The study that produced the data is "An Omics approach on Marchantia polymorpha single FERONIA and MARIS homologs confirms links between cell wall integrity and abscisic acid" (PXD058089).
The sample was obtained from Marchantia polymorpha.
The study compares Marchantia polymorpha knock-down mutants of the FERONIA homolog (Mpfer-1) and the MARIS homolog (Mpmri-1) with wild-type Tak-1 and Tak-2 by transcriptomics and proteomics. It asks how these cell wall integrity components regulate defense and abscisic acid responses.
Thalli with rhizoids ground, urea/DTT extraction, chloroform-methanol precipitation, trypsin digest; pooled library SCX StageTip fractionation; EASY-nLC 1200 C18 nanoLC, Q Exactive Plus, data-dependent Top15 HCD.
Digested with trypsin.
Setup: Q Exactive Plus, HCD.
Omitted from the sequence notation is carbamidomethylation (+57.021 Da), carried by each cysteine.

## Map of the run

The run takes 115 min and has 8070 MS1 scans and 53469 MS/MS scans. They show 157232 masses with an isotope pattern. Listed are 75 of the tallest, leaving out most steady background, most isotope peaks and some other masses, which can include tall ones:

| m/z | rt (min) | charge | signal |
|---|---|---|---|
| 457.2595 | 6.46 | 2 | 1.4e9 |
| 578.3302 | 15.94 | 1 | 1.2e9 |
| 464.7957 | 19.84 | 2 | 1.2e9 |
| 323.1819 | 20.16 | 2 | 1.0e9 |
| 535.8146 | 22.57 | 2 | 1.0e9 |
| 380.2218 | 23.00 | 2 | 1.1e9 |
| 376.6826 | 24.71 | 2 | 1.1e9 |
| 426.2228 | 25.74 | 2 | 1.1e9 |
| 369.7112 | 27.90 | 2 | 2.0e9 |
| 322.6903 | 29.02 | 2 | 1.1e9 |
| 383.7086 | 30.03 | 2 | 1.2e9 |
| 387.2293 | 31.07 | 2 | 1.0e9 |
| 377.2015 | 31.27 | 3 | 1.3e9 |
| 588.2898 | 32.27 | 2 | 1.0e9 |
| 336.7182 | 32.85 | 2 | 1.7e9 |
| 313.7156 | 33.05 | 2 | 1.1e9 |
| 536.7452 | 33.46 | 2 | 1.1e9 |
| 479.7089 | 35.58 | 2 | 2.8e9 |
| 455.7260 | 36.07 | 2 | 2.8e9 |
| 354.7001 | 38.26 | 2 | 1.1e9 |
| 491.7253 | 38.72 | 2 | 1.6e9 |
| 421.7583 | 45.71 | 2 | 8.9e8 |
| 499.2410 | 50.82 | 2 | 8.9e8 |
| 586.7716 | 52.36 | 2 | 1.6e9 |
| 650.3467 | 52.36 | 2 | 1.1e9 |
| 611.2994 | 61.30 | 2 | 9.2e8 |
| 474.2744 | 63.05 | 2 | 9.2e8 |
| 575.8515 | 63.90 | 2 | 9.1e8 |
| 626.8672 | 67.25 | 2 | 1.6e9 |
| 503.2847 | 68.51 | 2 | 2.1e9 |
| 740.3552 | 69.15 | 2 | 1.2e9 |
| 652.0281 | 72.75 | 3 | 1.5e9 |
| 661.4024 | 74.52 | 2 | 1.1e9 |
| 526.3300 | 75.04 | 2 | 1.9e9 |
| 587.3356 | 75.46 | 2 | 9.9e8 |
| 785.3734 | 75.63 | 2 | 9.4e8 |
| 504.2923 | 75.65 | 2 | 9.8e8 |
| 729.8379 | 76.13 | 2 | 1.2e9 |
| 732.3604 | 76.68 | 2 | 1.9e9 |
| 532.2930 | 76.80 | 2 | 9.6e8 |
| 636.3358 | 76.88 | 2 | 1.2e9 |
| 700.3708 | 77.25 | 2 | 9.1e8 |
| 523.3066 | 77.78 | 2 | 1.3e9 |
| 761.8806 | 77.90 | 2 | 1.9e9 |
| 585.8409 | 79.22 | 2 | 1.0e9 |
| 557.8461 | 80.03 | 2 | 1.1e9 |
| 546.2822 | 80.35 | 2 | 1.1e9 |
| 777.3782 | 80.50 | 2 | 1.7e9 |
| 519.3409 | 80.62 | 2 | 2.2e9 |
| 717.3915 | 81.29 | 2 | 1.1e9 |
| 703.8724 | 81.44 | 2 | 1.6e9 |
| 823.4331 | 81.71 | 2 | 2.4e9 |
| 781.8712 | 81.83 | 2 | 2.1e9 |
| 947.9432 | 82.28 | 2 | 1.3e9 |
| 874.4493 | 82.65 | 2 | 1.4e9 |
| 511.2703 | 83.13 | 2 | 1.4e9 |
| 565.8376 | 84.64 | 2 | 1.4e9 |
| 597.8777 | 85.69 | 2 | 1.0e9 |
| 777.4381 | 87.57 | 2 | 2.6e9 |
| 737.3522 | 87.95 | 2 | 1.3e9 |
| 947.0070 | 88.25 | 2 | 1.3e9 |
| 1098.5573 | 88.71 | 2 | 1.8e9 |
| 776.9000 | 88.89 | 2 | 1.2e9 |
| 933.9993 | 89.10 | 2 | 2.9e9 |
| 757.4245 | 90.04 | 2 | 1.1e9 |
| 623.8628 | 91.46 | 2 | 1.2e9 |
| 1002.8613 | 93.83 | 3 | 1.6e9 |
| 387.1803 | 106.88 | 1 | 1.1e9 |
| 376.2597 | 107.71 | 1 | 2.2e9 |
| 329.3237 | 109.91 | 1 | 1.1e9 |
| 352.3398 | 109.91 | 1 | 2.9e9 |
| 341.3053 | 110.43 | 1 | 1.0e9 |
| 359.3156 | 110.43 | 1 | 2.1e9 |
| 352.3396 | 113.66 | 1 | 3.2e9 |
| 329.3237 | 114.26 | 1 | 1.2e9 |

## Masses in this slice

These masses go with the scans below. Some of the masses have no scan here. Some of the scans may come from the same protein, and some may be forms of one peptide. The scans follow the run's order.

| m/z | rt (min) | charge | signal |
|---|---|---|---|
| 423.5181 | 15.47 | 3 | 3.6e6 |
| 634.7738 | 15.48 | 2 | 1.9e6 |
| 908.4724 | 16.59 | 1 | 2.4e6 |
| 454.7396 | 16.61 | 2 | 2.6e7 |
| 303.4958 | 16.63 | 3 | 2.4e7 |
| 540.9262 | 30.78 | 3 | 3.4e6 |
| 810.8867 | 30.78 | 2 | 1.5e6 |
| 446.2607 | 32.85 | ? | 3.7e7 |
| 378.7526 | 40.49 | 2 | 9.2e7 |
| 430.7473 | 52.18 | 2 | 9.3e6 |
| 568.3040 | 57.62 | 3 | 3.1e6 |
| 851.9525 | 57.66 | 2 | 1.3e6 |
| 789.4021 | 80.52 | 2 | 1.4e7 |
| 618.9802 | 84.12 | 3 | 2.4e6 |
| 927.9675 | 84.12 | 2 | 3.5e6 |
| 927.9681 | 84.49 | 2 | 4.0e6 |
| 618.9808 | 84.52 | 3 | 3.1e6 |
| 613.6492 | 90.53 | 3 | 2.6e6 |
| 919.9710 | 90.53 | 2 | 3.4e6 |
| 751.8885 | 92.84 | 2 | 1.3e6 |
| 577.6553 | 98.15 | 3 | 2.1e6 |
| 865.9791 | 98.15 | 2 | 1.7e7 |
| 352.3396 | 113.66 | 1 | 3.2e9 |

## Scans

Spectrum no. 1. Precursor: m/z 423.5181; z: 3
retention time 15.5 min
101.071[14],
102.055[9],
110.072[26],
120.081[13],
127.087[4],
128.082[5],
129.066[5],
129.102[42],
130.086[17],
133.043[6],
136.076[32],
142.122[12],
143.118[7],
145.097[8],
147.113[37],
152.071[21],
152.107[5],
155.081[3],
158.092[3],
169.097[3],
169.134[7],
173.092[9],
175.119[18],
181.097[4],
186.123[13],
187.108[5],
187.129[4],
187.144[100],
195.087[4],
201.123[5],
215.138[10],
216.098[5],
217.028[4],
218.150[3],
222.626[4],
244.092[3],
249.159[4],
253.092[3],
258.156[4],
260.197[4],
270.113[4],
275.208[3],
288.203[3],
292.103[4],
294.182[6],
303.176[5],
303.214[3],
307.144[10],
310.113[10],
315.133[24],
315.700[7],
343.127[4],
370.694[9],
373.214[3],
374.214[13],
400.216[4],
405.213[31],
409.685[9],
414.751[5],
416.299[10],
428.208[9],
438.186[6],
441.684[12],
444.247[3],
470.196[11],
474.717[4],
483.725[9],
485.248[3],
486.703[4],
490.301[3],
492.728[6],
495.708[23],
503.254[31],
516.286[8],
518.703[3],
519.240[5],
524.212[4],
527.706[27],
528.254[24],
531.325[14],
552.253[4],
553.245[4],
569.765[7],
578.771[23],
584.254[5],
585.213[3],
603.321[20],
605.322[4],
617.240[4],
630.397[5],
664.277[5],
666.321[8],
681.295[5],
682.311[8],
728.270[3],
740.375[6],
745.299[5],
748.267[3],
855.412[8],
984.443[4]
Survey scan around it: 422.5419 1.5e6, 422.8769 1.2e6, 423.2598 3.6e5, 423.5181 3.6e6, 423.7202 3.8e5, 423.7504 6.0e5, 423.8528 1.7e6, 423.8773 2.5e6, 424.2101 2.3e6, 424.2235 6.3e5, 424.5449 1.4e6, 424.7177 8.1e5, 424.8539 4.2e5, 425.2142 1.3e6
ID: TIDGHQM(+15.99)YCK 99%
Source protein: RRM domain-containing protein (AXG93_17s1010, A0A176VI22)
Peak identities:
| m/z | ion |
|---|---|
| 101.07 | immonium Q |
| 110.07 | immonium H |
| 129.10 | y_1-18 |
| 130.09 | y_1-17 |
| 133.04 | immonium C(cam) |
| 136.08 | immonium Y |
| 147.11 | y_1 |
| 187.14 | a_2 |
| 215.14 | b_2 |
| 307.14 | y_2 |
| 310.11 | int(DGH) |
| 409.69 | y_6-64^2 |
| 441.68 | y_6^2 |
| 470.20 | y_7^2 |
| 495.71 | y_8-64^2 |
| 518.70 | y_8-18^2 |
| 527.71 | y_8^2 |
| 552.25 | y_9-64^2 |
| 553.25 | y_4-64 |
| 584.25 | y_9^2 |
| 617.24 | y_4 |
| 728.27 | y_5-17 |
| 745.30 | y_5 |

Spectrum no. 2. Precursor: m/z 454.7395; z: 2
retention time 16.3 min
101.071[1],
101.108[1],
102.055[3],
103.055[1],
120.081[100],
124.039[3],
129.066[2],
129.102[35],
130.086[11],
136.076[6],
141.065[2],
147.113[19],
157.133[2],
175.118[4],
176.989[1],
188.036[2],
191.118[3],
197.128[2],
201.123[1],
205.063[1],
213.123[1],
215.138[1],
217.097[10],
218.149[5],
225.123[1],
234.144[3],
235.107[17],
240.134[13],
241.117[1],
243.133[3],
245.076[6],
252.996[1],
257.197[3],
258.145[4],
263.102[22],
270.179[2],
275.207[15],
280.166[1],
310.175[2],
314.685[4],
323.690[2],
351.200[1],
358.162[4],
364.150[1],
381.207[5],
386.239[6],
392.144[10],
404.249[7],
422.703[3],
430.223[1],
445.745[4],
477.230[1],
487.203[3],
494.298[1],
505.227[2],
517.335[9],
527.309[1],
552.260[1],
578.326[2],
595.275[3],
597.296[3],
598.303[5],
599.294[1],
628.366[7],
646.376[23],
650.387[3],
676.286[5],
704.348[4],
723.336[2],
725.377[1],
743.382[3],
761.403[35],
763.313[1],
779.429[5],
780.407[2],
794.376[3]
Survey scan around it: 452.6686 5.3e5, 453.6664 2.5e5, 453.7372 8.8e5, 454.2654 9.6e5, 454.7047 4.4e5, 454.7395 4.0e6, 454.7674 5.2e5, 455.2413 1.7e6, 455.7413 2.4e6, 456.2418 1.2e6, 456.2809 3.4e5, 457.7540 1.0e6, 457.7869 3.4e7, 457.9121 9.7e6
ID: FDEIEKK 99%
Source protein: Tr-type G domain-containing protein (Mp_1g00820, A0AAF6AK27)
Peak identities:
| m/z | ion |
|---|---|
| 101.11 | immonium K |
| 102.06 | immonium E |
| 120.08 | immonium F |
| 129.10 | y_1-18 |
| 130.09 | y_1-17 |
| 147.11 | y_1 |
| 215.14 | int(EI-28) |
| 225.12 | int(EI-18) |
| 235.11 | a_2 |
| 240.13 | int(EK-18) |
| 243.13 | int(EI) |
| 245.08 | int(DE) |
| 257.20 | y_2-18 |
| 258.15 | int(EK) |
| 263.10 | b_2 |
| 275.21 | y_2 |
| 314.69 | y_5-18^2 |
| 323.69 | y_5^2 |
| 358.16 | int(DEI) |
| 364.15 | a_3 |
| 381.21 | y_6^2 |
| 386.24 | y_3-18 |
| 392.14 | b_3 |
| 404.25 | y_3 |
| 477.23 | a_4 |
| 487.20 | int(DEIE) |
| 505.23 | b_4 |
| 517.34 | y_4 |
| 628.37 | y_5-18 |
| 646.38 | y_5 |
| 761.40 | y_6 |

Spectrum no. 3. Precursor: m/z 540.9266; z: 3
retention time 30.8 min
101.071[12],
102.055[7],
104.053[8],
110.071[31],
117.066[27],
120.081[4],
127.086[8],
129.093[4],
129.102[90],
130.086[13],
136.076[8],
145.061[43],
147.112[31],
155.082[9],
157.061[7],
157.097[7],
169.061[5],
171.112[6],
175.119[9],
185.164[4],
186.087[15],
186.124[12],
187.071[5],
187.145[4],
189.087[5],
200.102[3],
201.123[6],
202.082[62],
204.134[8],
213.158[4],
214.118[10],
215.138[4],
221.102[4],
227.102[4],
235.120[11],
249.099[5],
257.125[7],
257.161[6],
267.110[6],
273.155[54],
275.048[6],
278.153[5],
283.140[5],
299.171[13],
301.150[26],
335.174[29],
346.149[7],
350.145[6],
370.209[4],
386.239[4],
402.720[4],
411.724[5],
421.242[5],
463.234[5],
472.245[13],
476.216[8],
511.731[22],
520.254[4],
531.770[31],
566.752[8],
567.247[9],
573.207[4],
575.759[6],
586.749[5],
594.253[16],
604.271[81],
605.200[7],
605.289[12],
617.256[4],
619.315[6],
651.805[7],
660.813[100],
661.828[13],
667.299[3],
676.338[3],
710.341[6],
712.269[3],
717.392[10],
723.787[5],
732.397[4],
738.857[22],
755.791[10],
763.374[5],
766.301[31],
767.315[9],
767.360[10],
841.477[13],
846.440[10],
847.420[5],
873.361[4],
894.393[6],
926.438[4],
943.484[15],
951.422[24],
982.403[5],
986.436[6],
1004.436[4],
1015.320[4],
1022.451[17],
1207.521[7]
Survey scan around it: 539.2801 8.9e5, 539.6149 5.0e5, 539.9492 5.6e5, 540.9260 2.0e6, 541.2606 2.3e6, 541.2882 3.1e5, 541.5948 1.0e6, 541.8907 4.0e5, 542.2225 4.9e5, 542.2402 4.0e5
ID: SGGVLGQAGKGDGSDGMK 99%
Source protein: RRM domain-containing protein (AXG93_17s1010, A0A176VI22)
Peak identities:
| m/z | ion |
|---|---|
| 101.07 | immonium Q |
| 104.05 | immonium M |
| 117.07 | a_2 |
| 129.10 | y_1-18 |
| 130.09 | y_1-17 |
| 145.06 | b_2 |
| 147.11 | y_1 |
| 157.10 | int(GV) |
| 171.11 | int(LG) |
| 185.16 | int(VL-28) |
| 186.09 | int(GQ) |
| 186.12 | int(GK) |
| 200.10 | int(QA) |
| 202.08 | b_3 |
| 213.16 | int(VL) |
| 214.12 | int(GGV) |
| 257.13 | int(GQA) |
| 257.16 | int(AGK) |
| 273.16 | a_4 |
| 278.15 | y_2 |
| 283.14 | b_4-18 |
| 299.17 | int(LGQ) |
| 301.15 | b_4 |
| 335.17 | y_3 |
| 370.21 | int(LGQA) |
| 476.22 | y_10^2 |
| 511.73 | y_11^2 |
| 566.75 | y_12-18^2 |
| 567.25 | y_12-17^2 |
| 575.76 | y_12^2 |
| 594.25 | y_6 |
| 604.27 | y_13^2 |
| 651.81 | y_14-18^2 |
| 660.81 | y_14^2 |
| 710.34 | y_15^2 |
| 738.86 | y_16^2 |
| 766.30 | y_8 |
| 767.36 | y_17^2 |
| 894.39 | y_9 |
| 951.42 | y_10 |
| 1004.44 | y_11-18 |
| 1022.45 | y_11 |
| 1207.52 | y_13 |

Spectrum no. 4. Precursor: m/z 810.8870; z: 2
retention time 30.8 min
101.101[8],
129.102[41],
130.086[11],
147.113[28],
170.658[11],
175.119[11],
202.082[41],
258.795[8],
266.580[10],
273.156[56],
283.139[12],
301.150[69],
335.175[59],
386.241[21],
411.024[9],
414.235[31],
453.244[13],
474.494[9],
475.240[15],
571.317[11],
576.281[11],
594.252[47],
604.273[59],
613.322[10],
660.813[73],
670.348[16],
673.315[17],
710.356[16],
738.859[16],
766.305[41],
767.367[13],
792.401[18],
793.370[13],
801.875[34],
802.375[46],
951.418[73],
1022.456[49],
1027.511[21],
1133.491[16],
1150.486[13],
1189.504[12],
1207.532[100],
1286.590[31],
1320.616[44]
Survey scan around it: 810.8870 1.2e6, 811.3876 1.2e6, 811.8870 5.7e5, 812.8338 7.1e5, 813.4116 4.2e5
Same neutral mass as scan 3, at another charge and at about the same time. Shared peaks include scan 3's y_10, y_11, y_13, y_13^2, y_14^2, y_15^2, y_16^2 and y_17^2.
ID: SGGVLGQAGKGDGSDGMK 99%
Source protein: RRM domain-containing protein (AXG93_17s1010, A0A176VI22)
Peak identities:
| m/z | ion |
|---|---|
| 129.10 | y_1-18 |
| 130.09 | y_1-17 |
| 147.11 | y_1 |
| 202.08 | b_3 |
| 273.16 | a_4 |
| 283.14 | b_4-18 |
| 301.15 | b_4 |
| 335.18 | y_3 |
| 386.24 | a_5 |
| 414.24 | b_5 |
| 453.24 | b_6-18 |
| 594.25 | y_6 |
| 604.27 | y_13^2 |
| 660.81 | y_14^2 |
| 670.35 | b_8 |
| 710.36 | y_15^2 |
| 738.86 | y_16^2 |
| 766.31 | y_8 |
| 767.37 | y_17^2 |
| 801.88 | parent-18^2 |
| 802.38 | parent-17^2 |
| 951.42 | y_10 |
| 1022.46 | y_11 |
| 1027.51 | b_12 |
| 1133.49 | y_12-17 |
| 1207.53 | y_13 |
| 1286.59 | b_15 |
| 1320.62 | y_14 |

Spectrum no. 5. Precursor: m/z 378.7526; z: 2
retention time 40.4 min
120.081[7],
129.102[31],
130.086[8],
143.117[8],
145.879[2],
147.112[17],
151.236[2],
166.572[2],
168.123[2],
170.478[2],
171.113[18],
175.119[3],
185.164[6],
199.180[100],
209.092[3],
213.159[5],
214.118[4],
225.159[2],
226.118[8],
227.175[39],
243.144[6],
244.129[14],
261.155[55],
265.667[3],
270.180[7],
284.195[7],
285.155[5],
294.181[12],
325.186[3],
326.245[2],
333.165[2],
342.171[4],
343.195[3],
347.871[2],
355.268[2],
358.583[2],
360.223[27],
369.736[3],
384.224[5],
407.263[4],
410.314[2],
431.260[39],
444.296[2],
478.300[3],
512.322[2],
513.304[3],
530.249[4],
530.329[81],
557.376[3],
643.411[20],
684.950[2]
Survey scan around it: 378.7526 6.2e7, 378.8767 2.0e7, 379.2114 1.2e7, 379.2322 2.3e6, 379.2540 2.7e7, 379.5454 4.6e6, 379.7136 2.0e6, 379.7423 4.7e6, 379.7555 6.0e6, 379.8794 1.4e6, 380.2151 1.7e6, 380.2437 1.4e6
ID: LLVAVNK 75%; or LIVAVNK 20%
Source protein: Tr-type G domain-containing protein (Mp_1g00820, A0AAF6AK27)
Peak identities (top candidate):
| m/z | ion |
|---|---|
| 129.10 | y_1-18 |
| 130.09 | y_1-17 |
| 143.12 | int(VA-28) |
| 147.11 | y_1 |
| 171.11 | int(VA) |
| 185.16 | int(LV-28) |
| 199.18 | a_2 |
| 213.16 | int(LV) |
| 214.12 | int(VN) |
| 227.18 | b_2 |
| 243.14 | y_2-18 |
| 244.13 | y_2-17 |
| 261.16 | y_2 |
| 265.67 | y_5^2 |
| 270.18 | int(VAV) |
| 284.20 | int(LVA) |
| 285.16 | int(AVN) |
| 326.25 | b_3 |
| 343.20 | y_3-17 |
| 360.22 | y_3 |
| 384.22 | int(VAVN) |
| 431.26 | y_4 |
| 513.30 | y_5-17 |
| 530.33 | y_5 |
| 643.41 | y_6 |

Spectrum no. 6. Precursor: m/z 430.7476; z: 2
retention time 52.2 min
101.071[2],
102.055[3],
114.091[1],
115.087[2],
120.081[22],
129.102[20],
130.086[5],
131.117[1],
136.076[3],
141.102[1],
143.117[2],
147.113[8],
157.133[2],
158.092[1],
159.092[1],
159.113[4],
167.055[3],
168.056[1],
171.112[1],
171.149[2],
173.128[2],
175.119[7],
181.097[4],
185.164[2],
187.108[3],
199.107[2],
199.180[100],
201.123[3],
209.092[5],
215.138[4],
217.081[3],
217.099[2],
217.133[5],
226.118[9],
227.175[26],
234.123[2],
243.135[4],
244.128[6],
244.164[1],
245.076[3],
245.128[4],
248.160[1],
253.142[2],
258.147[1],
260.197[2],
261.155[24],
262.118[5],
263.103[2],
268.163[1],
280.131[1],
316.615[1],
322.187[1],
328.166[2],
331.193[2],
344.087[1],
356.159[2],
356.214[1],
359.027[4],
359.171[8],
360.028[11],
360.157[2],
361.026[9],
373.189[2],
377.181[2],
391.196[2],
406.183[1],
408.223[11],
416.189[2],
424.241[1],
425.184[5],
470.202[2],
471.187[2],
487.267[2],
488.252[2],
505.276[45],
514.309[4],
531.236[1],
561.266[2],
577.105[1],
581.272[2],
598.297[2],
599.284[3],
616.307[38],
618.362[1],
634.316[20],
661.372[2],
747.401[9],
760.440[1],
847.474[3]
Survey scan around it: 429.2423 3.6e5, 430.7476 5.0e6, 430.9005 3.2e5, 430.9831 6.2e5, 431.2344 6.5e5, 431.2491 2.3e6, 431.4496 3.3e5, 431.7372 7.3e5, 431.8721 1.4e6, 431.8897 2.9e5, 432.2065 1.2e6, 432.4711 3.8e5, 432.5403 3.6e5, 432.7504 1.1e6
ID: LIEPFNK 99%
Source protein: RRM domain-containing protein (AXG93_17s1010, A0A176VI22)
Peak identities:
| m/z | ion |
|---|---|
| 102.06 | immonium E |
| 120.08 | immonium F |
| 129.10 | y_1-18 |
| 130.09 | y_1-17 |
| 147.11 | y_1 |
| 199.18 | a_2 |
| 215.14 | int(IE-28) |
| 217.13 | int(PF-28) |
| 227.18 | b_2 |
| 234.12 | int(FN-28) |
| 243.14 | int(IE) |
| 244.13 | y_2-17 |
| 245.13 | int(PF) |
| 253.14 | y_4^2 |
| 261.16 | y_2 |
| 262.12 | int(FN) |
| 356.21 | b_3 |
| 359.17 | int(PFN) |
| 391.20 | y_3-17 |
| 408.22 | y_3 |
| 487.27 | y_4-18 |
| 488.25 | y_4-17 |
| 505.28 | y_4 |
| 616.31 | y_5-18 |
| 634.32 | y_5 |
| 747.40 | y_6 |

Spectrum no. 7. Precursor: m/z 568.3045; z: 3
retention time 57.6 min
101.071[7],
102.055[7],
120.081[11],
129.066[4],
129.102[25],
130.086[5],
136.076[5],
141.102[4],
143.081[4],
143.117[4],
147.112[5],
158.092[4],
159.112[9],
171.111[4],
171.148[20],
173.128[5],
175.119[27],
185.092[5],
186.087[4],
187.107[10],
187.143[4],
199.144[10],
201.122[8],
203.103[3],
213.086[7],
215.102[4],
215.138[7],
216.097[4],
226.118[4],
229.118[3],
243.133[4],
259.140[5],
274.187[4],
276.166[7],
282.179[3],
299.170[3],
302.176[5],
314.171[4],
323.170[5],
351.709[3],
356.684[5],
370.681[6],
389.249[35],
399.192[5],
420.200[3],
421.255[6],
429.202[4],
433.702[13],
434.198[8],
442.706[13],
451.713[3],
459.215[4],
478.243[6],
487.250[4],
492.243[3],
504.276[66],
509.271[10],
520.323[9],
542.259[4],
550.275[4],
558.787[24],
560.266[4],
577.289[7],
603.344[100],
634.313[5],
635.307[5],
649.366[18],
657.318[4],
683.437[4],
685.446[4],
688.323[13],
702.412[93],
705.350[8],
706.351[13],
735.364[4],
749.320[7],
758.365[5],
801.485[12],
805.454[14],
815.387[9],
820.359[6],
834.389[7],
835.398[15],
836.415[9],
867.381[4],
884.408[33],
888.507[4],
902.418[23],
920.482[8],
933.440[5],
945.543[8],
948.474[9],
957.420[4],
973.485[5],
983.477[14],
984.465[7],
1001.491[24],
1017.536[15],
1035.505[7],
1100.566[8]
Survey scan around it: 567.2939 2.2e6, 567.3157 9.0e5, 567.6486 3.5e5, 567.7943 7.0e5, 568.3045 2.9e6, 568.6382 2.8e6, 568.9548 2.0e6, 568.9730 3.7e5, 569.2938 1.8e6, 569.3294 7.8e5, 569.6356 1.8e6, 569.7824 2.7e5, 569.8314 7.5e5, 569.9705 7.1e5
ID: KVEENGTGSVVVDLTR 99%
Source protein: RRM domain-containing protein (AXG93_17s1010, A0A176VI22)
Peak identities:
| m/z | ion |
|---|---|
| 102.06 | immonium E |
| 158.09 | y_1-17 |
| 159.11 | int(SV-28) |
| 171.15 | int(VV-28) |
| 175.12 | y_1 |
| 187.11 | int(SV) |
| 187.14 | int(LT-28) |
| 199.14 | int(VV) |
| 201.12 | int(VE-28) |
| 215.10 | int(VD) |
| 215.14 | int(LT) |
| 216.10 | int(GTG) |
| 229.12 | int(VE) |
| 259.14 | y_2-17 |
| 276.17 | y_2 |
| 302.18 | y_5^2 |
| 314.17 | int(VVD) |
| 351.71 | y_6^2 |
| 370.68 | b_7-18^2 |
| 389.25 | y_3 |
| 399.19 | b_8-18^2 |
| 442.71 | b_9-18^2 |
| 451.71 | b_9^2 |
| 487.25 | y_4-17 |
| 492.24 | b_10-18^2 |
| 504.28 | y_4 |
| 603.34 | y_5 |
| 657.32 | b_6 |
| 702.41 | y_6 |
| 758.37 | b_7 |
| 801.49 | y_7 |
| 815.39 | b_8 |
| 884.41 | b_9-18 |
| 888.51 | y_8 |
| 902.42 | b_9 |
| 973.49 | a_10 |
| 983.48 | b_10-18 |
| 984.47 | b_10-17 |
| 1001.49 | b_10 |
Probable second peptide in the scan: KAGSDTQPDGVEVFVR, 3+, precursor 568.96. Ions: y_2 274.19, y_3 421.26, b_5 459.22, y_4 520.32, b_6 560.27, y_5 649.37, b_7 688.32, y_7 805.45, y_8 920.48, b_10 957.42, y_9 1017.54

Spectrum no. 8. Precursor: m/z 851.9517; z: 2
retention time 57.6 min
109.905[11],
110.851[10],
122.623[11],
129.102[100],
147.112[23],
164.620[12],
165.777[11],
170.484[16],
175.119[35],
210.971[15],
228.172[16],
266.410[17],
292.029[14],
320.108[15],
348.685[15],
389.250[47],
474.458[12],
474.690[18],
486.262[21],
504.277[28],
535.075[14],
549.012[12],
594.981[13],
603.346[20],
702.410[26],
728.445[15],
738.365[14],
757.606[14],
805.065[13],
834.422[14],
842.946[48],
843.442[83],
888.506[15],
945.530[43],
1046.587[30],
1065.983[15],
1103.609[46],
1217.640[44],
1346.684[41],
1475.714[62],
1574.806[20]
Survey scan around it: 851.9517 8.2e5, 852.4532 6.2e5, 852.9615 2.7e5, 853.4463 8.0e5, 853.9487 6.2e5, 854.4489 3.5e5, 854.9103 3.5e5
Same neutral mass as scan 7, at another charge and at about the same time. The peaks in common include scan 7's y_1, y_3, y_4, y_5, y_6 and y_8.
ID: KVEENGTGSVVVDLTR 99%
Source protein: RRM domain-containing protein (AXG93_17s1010, A0A176VI22)
Peak identities:
| m/z | ion |
|---|---|
| 175.12 | y_1 |
| 228.17 | b_2 |
| 389.25 | y_3 |
| 486.26 | b_4 |
| 504.28 | y_4 |
| 603.35 | y_5 |
| 702.41 | y_6 |
| 738.37 | y_14^2 |
| 842.95 | parent-18^2 |
| 843.44 | parent-17^2 |
| 888.51 | y_8 |
| 945.53 | y_9 |
| 1046.59 | y_10 |
| 1103.61 | y_11 |
| 1217.64 | y_12 |
| 1346.68 | y_13 |
| 1475.71 | y_14 |
| 1574.81 | y_15 |

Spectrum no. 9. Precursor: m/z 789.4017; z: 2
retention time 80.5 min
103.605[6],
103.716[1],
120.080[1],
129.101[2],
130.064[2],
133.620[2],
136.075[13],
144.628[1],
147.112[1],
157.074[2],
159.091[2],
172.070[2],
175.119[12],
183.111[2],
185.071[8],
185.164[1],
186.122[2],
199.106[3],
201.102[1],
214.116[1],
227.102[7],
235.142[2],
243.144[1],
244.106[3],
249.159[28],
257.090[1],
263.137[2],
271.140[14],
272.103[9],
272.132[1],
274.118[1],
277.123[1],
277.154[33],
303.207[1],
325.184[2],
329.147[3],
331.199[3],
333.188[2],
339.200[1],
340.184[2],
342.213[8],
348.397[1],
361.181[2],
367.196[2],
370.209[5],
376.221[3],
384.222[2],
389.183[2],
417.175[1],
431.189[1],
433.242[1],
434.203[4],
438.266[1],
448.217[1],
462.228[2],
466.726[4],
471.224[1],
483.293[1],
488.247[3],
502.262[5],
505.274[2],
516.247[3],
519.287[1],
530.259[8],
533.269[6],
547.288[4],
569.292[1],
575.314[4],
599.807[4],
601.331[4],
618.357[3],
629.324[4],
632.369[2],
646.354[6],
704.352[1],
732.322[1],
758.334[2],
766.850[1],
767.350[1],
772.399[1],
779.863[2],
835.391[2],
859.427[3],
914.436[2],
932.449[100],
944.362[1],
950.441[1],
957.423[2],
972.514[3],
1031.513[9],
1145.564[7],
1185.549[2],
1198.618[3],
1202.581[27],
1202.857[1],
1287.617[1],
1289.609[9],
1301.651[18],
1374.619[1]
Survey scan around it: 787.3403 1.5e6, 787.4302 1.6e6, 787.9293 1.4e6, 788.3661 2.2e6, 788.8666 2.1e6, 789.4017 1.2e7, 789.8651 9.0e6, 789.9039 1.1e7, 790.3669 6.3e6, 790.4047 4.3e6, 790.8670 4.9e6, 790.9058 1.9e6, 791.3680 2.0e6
ID: IYVGNVPMELTADR 99%
Source protein: RRM domain-containing protein (AXG93_17s1010, A0A176VI22)
Peak identities:
| m/z | ion |
|---|---|
| 136.08 | immonium Y |
| 172.07 | int(GN) |
| 175.12 | y_1 |
| 186.12 | int(NV-28) |
| 214.12 | int(NV) |
| 235.14 | int(YV-28) |
| 249.16 | a_2 |
| 263.14 | int(YV) |
| 271.14 | int(VGN) |
| 272.13 | y_2-18 |
| 277.15 | b_2 |
| 361.18 | y_3 |
| 370.21 | int(VGNV) |
| 376.22 | b_3 |
| 433.24 | b_4 |
| 434.20 | int(YVGN) |
| 462.23 | y_4 |
| 466.73 | y_8^2 |
| 471.22 | int(PMEL) |
| 519.29 | a_5 |
| 530.26 | b_5-17 |
| 547.29 | b_5 |
| 575.31 | y_5 |
| 618.36 | a_6 |
| 629.32 | b_6-17 |
| 646.35 | b_6 |
| 704.35 | y_6 |
| 835.39 | y_7 |
| 914.44 | y_8-18 |
| 932.45 | y_8 |
| 1031.51 | y_9 |
| 1145.56 | y_10 |
| 1185.55 | y_11-17 |
| 1202.58 | y_11 |
| 1301.65 | y_12 |

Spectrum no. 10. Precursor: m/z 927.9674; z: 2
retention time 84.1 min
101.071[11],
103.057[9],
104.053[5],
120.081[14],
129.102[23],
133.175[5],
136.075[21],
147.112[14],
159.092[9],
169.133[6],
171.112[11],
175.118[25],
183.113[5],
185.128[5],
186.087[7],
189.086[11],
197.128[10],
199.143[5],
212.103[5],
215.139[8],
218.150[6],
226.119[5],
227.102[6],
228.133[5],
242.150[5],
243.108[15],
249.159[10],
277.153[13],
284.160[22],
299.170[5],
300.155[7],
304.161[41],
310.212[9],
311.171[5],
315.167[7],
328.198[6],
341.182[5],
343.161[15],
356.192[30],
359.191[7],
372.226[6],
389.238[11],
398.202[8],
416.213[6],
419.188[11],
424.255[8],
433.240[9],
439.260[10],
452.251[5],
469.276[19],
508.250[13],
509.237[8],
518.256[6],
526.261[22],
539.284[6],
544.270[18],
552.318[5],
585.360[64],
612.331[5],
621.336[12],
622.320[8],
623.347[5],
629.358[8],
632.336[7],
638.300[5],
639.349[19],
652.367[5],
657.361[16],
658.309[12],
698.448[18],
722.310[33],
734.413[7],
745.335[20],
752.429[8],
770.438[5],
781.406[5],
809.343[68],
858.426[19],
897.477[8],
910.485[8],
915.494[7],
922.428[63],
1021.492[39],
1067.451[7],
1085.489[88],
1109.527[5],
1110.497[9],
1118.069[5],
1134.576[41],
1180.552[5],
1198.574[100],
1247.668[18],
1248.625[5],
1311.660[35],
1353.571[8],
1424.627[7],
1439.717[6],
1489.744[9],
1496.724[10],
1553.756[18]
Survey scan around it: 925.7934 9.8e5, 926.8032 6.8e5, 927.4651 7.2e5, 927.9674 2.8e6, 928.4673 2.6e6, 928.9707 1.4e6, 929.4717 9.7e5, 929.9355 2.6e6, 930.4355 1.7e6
ID: STIGGQILYLSGM(+15.99)VDER 99%
Source protein: Tr-type G domain-containing protein (Mp_1g00820, A0AAF6AK27)
Peak identities:
| m/z | ion |
|---|---|
| 101.07 | immonium Q |
| 104.05 | immonium M |
| 136.08 | immonium Y |
| 171.11 | int(IG) |
| 175.12 | y_1 |
| 186.09 | int(GQ) |
| 189.09 | b_2 |
| 197.13 | int(TI-18) |
| 215.14 | int(TI) |
| 228.13 | int(IGG) |
| 242.15 | int(QI) |
| 243.11 | int(GGQ) |
| 249.16 | int(LY-28) |
| 277.15 | int(LY) |
| 284.16 | b_3-18 |
| 299.17 | int(GQI) |
| 304.16 | y_2 |
| 341.18 | b_4-18 |
| 356.19 | int(IGGQ) |
| 359.19 | b_4 |
| 398.20 | b_5-18 |
| 416.21 | b_5 |
| 419.19 | y_3 |
| 518.26 | y_4 |
| 526.26 | b_6-18 |
| 544.27 | b_6 |
| 629.36 | a_7 |
| 639.35 | b_7-18 |
| 657.36 | b_7 |
| 658.31 | y_6-64 |
| 722.31 | y_6 |
| 752.43 | b_8-18 |
| 770.44 | b_8 |
| 809.34 | y_7 |
| 858.43 | y_8-64 |
| 915.49 | b_9-18 |
| 922.43 | y_8 |
| 1021.49 | y_9-64 |
| 1085.49 | y_9 |
| 1134.58 | y_10-64 |
| 1180.55 | y_10-18 |
| 1198.57 | y_10 |
| 1311.66 | y_11 |
| 1439.72 | y_12 |
| 1496.72 | y_13 |
| 1553.76 | y_14 |

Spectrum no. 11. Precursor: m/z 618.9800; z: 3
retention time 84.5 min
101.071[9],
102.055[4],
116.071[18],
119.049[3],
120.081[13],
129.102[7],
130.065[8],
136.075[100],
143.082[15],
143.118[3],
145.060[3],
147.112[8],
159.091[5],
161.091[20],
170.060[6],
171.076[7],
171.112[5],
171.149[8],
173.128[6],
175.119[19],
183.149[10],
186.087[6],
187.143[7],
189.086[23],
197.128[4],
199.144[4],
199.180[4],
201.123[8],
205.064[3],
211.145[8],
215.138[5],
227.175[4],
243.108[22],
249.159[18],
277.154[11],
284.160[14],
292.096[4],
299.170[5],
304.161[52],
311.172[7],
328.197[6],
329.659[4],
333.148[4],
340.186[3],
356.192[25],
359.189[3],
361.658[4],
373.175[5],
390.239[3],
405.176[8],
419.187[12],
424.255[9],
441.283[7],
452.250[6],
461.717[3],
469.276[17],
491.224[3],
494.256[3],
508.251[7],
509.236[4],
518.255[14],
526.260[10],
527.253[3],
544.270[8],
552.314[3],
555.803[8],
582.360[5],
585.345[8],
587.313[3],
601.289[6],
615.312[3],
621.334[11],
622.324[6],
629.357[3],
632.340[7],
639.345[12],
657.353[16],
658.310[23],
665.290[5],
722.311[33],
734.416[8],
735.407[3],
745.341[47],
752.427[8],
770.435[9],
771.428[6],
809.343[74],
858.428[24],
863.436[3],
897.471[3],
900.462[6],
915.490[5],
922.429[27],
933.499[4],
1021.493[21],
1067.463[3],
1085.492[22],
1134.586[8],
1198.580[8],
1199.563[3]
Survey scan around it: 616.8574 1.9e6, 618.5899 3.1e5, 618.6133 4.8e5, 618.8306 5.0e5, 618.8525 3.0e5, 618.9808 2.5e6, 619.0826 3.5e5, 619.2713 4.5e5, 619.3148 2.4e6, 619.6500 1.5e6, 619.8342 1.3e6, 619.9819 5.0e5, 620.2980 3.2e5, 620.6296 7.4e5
Same neutral mass as scan 10, in a different charge state and at about the same time. The peaks in common include scan 10's y_2, y_3, y_4, y_6, y_7, y_8, y_9 and y_10.
ID: STIGGQILYLSGM(+15.99)VDER 99%
Source protein: Tr-type G domain-containing protein (Mp_1g00820, A0AAF6AK27)
Peak identities:
| m/z | ion |
|---|---|
| 101.07 | immonium Q |
| 102.06 | immonium E |
| 136.08 | immonium Y |
| 143.12 | int(IG-28) |
| 145.06 | int(SG) |
| 161.09 | a_2 |
| 171.08 | b_2-18 |
| 171.11 | int(IG) |
| 173.13 | int(LS-28) |
| 175.12 | y_1 |
| 186.09 | int(GQ) |
| 187.14 | int(TI-28) |
| 189.09 | b_2 |
| 197.13 | int(TI-18) |
| 199.18 | int(IL-28) |
| 201.12 | int(LS) |
| 205.06 | int(GM(+15.99)) |
| 215.14 | int(TI) |
| 227.18 | int(IL) |
| 243.11 | int(GGQ) |
| 249.16 | int(LY-28) |
| 277.15 | int(LY) |
| 284.16 | b_3-18 |
| 292.10 | int(SGM(+15.99)) |
| 299.17 | int(GQI) |
| 304.16 | y_2 |
| 329.66 | y_6-64^2 |
| 333.15 | y_5^2 |
| 356.19 | int(IGGQ) |
| 359.19 | b_4 |
| 361.66 | y_6^2 |
| 373.18 | y_7-64^2 |
| 390.24 | int(ILY) |
| 405.18 | y_7^2 |
| 419.19 | y_3 |
| 461.72 | y_8^2 |
| 518.26 | y_4 |
| 526.26 | b_6-18 |
| 544.27 | b_6 |
| 601.29 | y_5-64 |
| 629.36 | a_7 |
| 639.35 | b_7-18 |
| 657.35 | b_7 |
| 658.31 | y_6-64 |
| 665.29 | y_5 |
| 722.31 | y_6 |
| 745.34 | y_7-64 |
| 752.43 | b_8-18 |
| 770.44 | b_8 |
| 809.34 | y_7 |
| 858.43 | y_8-64 |
| 915.49 | b_9-18 |
| 922.43 | y_8 |
| 933.50 | b_9 |
| 1021.49 | y_9-64 |
| 1085.49 | y_9 |
| 1198.58 | y_10 |

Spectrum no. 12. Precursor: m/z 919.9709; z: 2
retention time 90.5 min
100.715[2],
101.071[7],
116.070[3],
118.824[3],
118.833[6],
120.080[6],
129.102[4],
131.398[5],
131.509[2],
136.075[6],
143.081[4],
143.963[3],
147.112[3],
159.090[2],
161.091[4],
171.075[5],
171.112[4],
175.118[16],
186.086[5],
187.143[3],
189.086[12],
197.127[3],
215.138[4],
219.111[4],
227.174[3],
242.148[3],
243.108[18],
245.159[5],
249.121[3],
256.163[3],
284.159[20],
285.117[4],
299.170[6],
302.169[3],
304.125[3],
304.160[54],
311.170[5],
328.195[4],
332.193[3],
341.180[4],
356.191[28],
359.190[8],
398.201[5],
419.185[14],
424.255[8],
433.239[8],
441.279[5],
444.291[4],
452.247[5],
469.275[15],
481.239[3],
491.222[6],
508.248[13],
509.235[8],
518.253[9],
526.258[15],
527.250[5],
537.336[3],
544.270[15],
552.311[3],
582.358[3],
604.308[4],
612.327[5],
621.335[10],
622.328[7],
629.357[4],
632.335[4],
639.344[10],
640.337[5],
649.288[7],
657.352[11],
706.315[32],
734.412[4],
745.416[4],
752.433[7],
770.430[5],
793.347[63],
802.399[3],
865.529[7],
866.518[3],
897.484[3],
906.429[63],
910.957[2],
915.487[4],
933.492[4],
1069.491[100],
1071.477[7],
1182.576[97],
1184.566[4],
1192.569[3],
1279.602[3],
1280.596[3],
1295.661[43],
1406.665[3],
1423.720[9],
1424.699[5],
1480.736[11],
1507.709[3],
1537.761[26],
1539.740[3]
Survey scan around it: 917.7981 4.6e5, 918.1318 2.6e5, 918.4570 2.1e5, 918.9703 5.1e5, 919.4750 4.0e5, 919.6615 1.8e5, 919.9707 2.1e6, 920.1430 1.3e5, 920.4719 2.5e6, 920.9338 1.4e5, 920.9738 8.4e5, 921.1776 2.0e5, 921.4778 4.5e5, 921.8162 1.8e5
Compared with scan 11, the neutral mass is about 15.99 Da lighter. The peaks in common include scan 11's b_6, b_7, b_8, b_9, y_1, y_2, y_3 and y_4. Shifted by that mass: that scan's y_5 to 649.29, y_6 to 706.32, y_7 to 793.35, y_8 to 906.43, y_9 to 1069.49.
ID: STIGGQILYLSGMVDER 99%
Source protein: Tr-type G domain-containing protein (Mp_1g00820, A0AAF6AK27)
Peak identities:
| m/z | ion |
|---|---|
| 101.07 | immonium Q |
| 136.08 | immonium Y |
| 161.09 | a_2 |
| 171.08 | b_2-18 |
| 171.11 | int(IG) |
| 175.12 | y_1 |
| 186.09 | int(GQ) |
| 187.14 | int(TI-28) |
| 189.09 | b_2 |
| 197.13 | int(TI-18) |
| 215.14 | int(TI) |
| 227.17 | int(IL) |
| 242.15 | int(QI) |
| 243.11 | int(GGQ) |
| 284.16 | b_3-18 |
| 299.17 | int(GQI) |
| 302.17 | b_3 |
| 304.16 | y_2 |
| 341.18 | b_4-18 |
| 356.19 | int(IGGQ) |
| 359.19 | b_4 |
| 398.20 | b_5-18 |
| 419.19 | y_3 |
| 518.25 | y_4 |
| 526.26 | b_6-18 |
| 544.27 | b_6 |
| 629.36 | a_7 |
| 639.34 | b_7-18 |
| 649.29 | y_5 |
| 657.35 | b_7 |
| 706.32 | y_6 |
| 752.43 | b_8-18 |
| 770.43 | b_8 |
| 793.35 | y_7 |
| 906.43 | y_8 |
| 910.96 | parent-18^2 |
| 915.49 | b_9-18 |
| 933.49 | b_9 |
| 1069.49 | y_9 |
| 1182.58 | y_10 |
| 1295.66 | y_11 |
| 1423.72 | y_12 |
| 1480.74 | y_13 |
| 1537.76 | y_14 |

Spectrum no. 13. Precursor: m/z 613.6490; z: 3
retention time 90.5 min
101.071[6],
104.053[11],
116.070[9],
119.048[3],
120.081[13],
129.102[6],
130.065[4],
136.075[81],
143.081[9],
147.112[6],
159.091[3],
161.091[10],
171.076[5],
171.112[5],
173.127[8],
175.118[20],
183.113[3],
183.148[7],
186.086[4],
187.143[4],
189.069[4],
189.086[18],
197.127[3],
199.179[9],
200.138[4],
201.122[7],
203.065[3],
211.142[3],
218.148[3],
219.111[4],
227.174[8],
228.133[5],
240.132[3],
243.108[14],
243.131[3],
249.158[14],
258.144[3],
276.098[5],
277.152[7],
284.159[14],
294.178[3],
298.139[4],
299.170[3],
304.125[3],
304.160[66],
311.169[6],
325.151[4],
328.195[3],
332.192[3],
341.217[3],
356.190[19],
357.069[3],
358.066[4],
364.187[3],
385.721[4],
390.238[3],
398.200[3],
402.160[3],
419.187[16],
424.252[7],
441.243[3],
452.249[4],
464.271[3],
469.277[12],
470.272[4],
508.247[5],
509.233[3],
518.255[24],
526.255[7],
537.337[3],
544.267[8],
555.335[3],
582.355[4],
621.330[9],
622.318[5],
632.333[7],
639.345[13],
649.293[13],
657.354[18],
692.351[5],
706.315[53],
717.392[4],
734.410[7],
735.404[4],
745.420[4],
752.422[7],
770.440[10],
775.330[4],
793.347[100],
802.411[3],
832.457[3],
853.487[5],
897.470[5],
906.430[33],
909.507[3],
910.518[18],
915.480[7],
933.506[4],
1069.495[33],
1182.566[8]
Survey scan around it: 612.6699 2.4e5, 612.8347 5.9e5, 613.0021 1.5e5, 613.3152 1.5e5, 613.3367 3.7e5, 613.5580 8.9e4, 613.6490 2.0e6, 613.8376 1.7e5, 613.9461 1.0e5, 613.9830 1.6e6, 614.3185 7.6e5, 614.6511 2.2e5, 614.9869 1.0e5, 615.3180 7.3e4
Same neutral mass as scan 12, in a different charge state and at about the same time. Shared peaks include scan 12's y_3, y_4, y_5, y_6, y_7, y_8, y_9 and y_10.
ID: STIGGQILYLSGMVDER 99%
Source protein: Tr-type G domain-containing protein (Mp_1g00820, A0AAF6AK27)
Peak identities:
| m/z | ion |
|---|---|
| 101.07 | immonium Q |
| 104.05 | immonium M |
| 136.08 | immonium Y |
| 161.09 | a_2 |
| 171.08 | b_2-18 |
| 171.11 | int(IG) |
| 173.13 | int(LS-28) |
| 175.12 | y_1 |
| 183.11 | int(LS-18) |
| 186.09 | int(GQ) |
| 189.07 | int(GM) |
| 189.09 | b_2 |
| 199.18 | int(IL-28) |
| 201.12 | int(LS) |
| 227.17 | int(IL) |
| 228.13 | int(IGG) |
| 240.13 | int(LSG-18) |
| 243.11 | int(GGQ) |
| 249.16 | int(LY-28) |
| 258.14 | int(LSG) |
| 276.10 | int(SGM) |
| 277.15 | int(LY) |
| 284.16 | b_3-18 |
| 299.17 | int(GQI) |
| 304.16 | y_2 |
| 325.15 | y_5^2 |
| 356.19 | int(IGGQ) |
| 364.19 | int(YLS) |
| 390.24 | int(ILY) |
| 398.20 | b_5-18 |
| 402.16 | y_3-17 |
| 419.19 | y_3 |
| 518.26 | y_4 |
| 526.26 | b_6-18 |
| 544.27 | b_6 |
| 639.35 | b_7-18 |
| 649.29 | y_5 |
| 657.35 | b_7 |
| 706.32 | y_6 |
| 752.42 | b_8-18 |
| 770.44 | b_8 |
| 775.33 | y_7-18 |
| 793.35 | y_7 |
| 906.43 | y_8 |
| 933.51 | b_9 |
| 1069.50 | y_9 |
| 1182.57 | y_10 |

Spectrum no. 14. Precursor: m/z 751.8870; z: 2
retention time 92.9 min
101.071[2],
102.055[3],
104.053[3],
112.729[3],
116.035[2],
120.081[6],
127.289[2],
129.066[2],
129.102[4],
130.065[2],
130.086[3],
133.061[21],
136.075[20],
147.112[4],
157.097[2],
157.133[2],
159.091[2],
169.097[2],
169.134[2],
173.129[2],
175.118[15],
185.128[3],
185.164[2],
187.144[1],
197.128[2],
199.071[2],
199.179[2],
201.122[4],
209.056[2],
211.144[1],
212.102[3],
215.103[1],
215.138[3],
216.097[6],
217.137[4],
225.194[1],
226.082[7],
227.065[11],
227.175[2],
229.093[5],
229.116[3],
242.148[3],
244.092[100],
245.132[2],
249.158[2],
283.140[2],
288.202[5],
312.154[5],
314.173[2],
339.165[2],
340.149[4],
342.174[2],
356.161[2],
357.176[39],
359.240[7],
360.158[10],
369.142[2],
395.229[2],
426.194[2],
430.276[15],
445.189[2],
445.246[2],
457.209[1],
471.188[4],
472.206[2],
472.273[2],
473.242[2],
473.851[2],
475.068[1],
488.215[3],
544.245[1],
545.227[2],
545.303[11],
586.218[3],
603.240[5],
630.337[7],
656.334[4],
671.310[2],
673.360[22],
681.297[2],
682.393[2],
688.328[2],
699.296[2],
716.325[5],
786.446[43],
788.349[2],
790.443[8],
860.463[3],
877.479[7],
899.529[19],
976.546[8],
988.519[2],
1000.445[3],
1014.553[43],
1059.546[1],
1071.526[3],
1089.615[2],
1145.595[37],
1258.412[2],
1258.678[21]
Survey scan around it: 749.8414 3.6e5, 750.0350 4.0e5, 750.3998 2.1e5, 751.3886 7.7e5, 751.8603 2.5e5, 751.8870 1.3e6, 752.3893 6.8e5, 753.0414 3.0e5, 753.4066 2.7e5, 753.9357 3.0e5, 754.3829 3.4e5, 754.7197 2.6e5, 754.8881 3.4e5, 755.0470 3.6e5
ID: DQLMDILQDAAIR picked at isotope +1 99%
Source protein: RRM domain-containing protein (AXG93_17s1010, A0A176VI22)
Peak identities:
| m/z | ion |
|---|---|
| 101.07 | immonium Q |
| 104.05 | immonium M |
| 157.13 | int(AI-28) |
| 175.12 | y_1 |
| 185.13 | int(AI) |
| 199.18 | int(IL-28) |
| 201.12 | int(DI-28) |
| 216.10 | a_2 |
| 217.14 | int(LM-28) |
| 226.08 | b_2-18 |
| 227.07 | b_2-17 |
| 227.18 | int(IL) |
| 229.12 | int(DI) |
| 242.15 | int(QL) |
| 244.09 | b_2 |
| 245.13 | int(LM) |
| 288.20 | y_2 |
| 339.17 | b_3-18 |
| 340.15 | b_3-17 |
| 357.18 | b_3 |
| 359.24 | y_3 |
| 360.16 | int(LMD) |
| 430.28 | y_4 |
| 471.19 | b_4-17 |
| 473.24 | int(LMDI) |
| 488.22 | b_4 |
| 545.30 | y_5 |
| 586.22 | b_5-17 |
| 603.24 | b_5 |
| 656.33 | y_6-17 |
| 673.36 | y_6 |
| 688.33 | a_6 |
| 699.30 | b_6-17 |
| 716.33 | b_6 |
| 786.45 | y_7 |
| 899.53 | y_8 |
| 1014.55 | y_9 |
| 1145.60 | y_10 |
| 1258.68 | y_11 |

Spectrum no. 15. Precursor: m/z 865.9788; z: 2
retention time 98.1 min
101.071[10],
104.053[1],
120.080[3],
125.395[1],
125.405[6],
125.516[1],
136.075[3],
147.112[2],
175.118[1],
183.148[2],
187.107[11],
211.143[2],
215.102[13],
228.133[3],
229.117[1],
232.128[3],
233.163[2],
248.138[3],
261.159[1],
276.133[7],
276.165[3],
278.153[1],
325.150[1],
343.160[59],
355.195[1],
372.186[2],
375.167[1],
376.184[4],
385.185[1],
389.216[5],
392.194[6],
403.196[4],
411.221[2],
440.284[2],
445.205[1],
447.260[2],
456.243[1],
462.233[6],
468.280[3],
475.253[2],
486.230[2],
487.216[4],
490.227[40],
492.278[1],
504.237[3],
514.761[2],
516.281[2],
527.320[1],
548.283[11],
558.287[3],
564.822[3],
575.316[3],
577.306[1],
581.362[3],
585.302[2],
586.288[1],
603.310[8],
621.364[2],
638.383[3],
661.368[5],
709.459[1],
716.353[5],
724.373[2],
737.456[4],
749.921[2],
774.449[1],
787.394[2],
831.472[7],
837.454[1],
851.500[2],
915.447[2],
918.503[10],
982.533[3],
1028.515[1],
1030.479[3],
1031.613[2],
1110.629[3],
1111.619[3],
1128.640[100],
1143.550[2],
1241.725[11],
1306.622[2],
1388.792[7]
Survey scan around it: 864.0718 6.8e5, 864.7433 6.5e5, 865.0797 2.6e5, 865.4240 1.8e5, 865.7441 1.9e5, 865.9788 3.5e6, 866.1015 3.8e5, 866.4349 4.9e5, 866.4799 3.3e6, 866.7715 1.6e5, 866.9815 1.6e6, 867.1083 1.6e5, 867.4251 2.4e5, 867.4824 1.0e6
ID: DVQFLPISGLLGVNMK 99%
Source protein: Tr-type G domain-containing protein (Mp_1g00820, A0AAF6AK27)
Peak identities:
| m/z | ion |
|---|---|
| 101.07 | immonium Q |
| 104.05 | immonium M |
| 120.08 | immonium F |
| 147.11 | y_1 |
| 183.15 | int(LP-28) |
| 187.11 | a_2 |
| 211.14 | int(LP) |
| 215.10 | b_2 |
| 228.13 | int(VQ) |
| 233.16 | int(FL-28) |
| 248.14 | int(QF-28) |
| 261.16 | int(FL) |
| 276.13 | int(QF) |
| 278.15 | y_2 |
| 325.15 | b_3-18 |
| 343.16 | b_3 |
| 355.20 | int(PISG) |
| 375.17 | y_3-17 |
| 389.22 | int(QFL) |
| 392.19 | y_3 |
| 462.23 | a_4 |
| 468.28 | int(PISGL) |
| 490.23 | b_4 |
| 548.28 | y_5 |
| 564.82 | y_11^2 |
| 575.32 | a_5 |
| 581.36 | int(PISGLL) |
| 585.30 | b_5-18 |
| 586.29 | b_5-17 |
| 603.31 | b_5 |
| 621.36 | y_12^2 |
| 661.37 | y_6 |
| 749.92 | y_14-18^2 |
| 774.45 | y_7 |
| 831.47 | y_8 |
| 918.50 | y_9 |
| 1110.63 | y_11-18 |
| 1111.62 | y_11-17 |
| 1128.64 | y_11 |
| 1241.73 | y_12 |
| 1388.79 | y_13 |

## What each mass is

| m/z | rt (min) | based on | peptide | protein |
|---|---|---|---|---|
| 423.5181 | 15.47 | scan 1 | TIDGHQM(+15.99)YCK | RRM domain-containing protein (A0A176VI22) |
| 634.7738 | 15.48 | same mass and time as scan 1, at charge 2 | TIDGHQM(+15.99)YCK | RRM domain-containing protein (A0A176VI22) |
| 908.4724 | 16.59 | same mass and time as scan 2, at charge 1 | FDEIEKK | Tr-type G domain-containing protein (A0AAF6AK27) |
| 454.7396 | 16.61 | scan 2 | FDEIEKK | Tr-type G domain-containing protein (A0AAF6AK27) |
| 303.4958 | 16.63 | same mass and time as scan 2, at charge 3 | FDEIEKK | Tr-type G domain-containing protein (A0AAF6AK27) |
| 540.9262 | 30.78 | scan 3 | SGGVLGQAGKGDGSDGMK | RRM domain-containing protein (A0A176VI22) |
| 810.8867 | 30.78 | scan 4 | SGGVLGQAGKGDGSDGMK | RRM domain-containing protein (A0A176VI22) |
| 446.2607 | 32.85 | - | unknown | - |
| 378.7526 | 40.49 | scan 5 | LLVAVNK (I or L uncertain) | Tr-type G domain-containing protein (A0AAF6AK27) |
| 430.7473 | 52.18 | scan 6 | LIEPFNK | RRM domain-containing protein (A0A176VI22) |
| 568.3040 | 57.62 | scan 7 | KVEENGTGSVVVDLTR | RRM domain-containing protein (A0A176VI22) |
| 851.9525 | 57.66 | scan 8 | KVEENGTGSVVVDLTR | RRM domain-containing protein (A0A176VI22) |
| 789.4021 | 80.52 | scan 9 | IYVGNVPMELTADR | RRM domain-containing protein (A0A176VI22) |
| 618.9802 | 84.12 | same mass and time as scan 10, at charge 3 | STIGGQILYLSGM(+15.99)VDER | Tr-type G domain-containing protein (A0AAF6AK27) |
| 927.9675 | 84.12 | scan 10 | STIGGQILYLSGM(+15.99)VDER | Tr-type G domain-containing protein (A0AAF6AK27) |
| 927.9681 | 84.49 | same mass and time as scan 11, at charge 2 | STIGGQILYLSGM(+15.99)VDER | Tr-type G domain-containing protein (A0AAF6AK27) |
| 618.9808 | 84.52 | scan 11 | STIGGQILYLSGM(+15.99)VDER | Tr-type G domain-containing protein (A0AAF6AK27) |
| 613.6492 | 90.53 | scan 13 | STIGGQILYLSGMVDER | Tr-type G domain-containing protein (A0AAF6AK27) |
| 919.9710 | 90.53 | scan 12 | STIGGQILYLSGMVDER | Tr-type G domain-containing protein (A0AAF6AK27) |
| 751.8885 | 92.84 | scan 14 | DQLMDILQDAAIR picked at isotope +1 | RRM domain-containing protein (A0A176VI22) |
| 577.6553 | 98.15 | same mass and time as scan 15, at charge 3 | DVQFLPISGLLGVNMK | Tr-type G domain-containing protein (A0AAF6AK27) |
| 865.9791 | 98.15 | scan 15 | DVQFLPISGLLGVNMK | Tr-type G domain-containing protein (A0AAF6AK27) |
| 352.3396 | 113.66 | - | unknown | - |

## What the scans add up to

- Scans 1, 3, 4, 6, 7, 8, 9 and 14: 6 peptides of RRM domain-containing protein (AXG93_17s1010, A0A176VI22). These scans cover residues 145-160, 166-185, 297-310, 359-368 and 378-395 of its 620 residues.
- Scans 2, 5, 10, 11, 12, 13 and 15: 4 peptides of Tr-type G domain-containing protein (Mp_1g00820, A0AAF6AK27). These scans cover residues 207-223, 334-340, 353-359 and 374-389 of its 624 residues.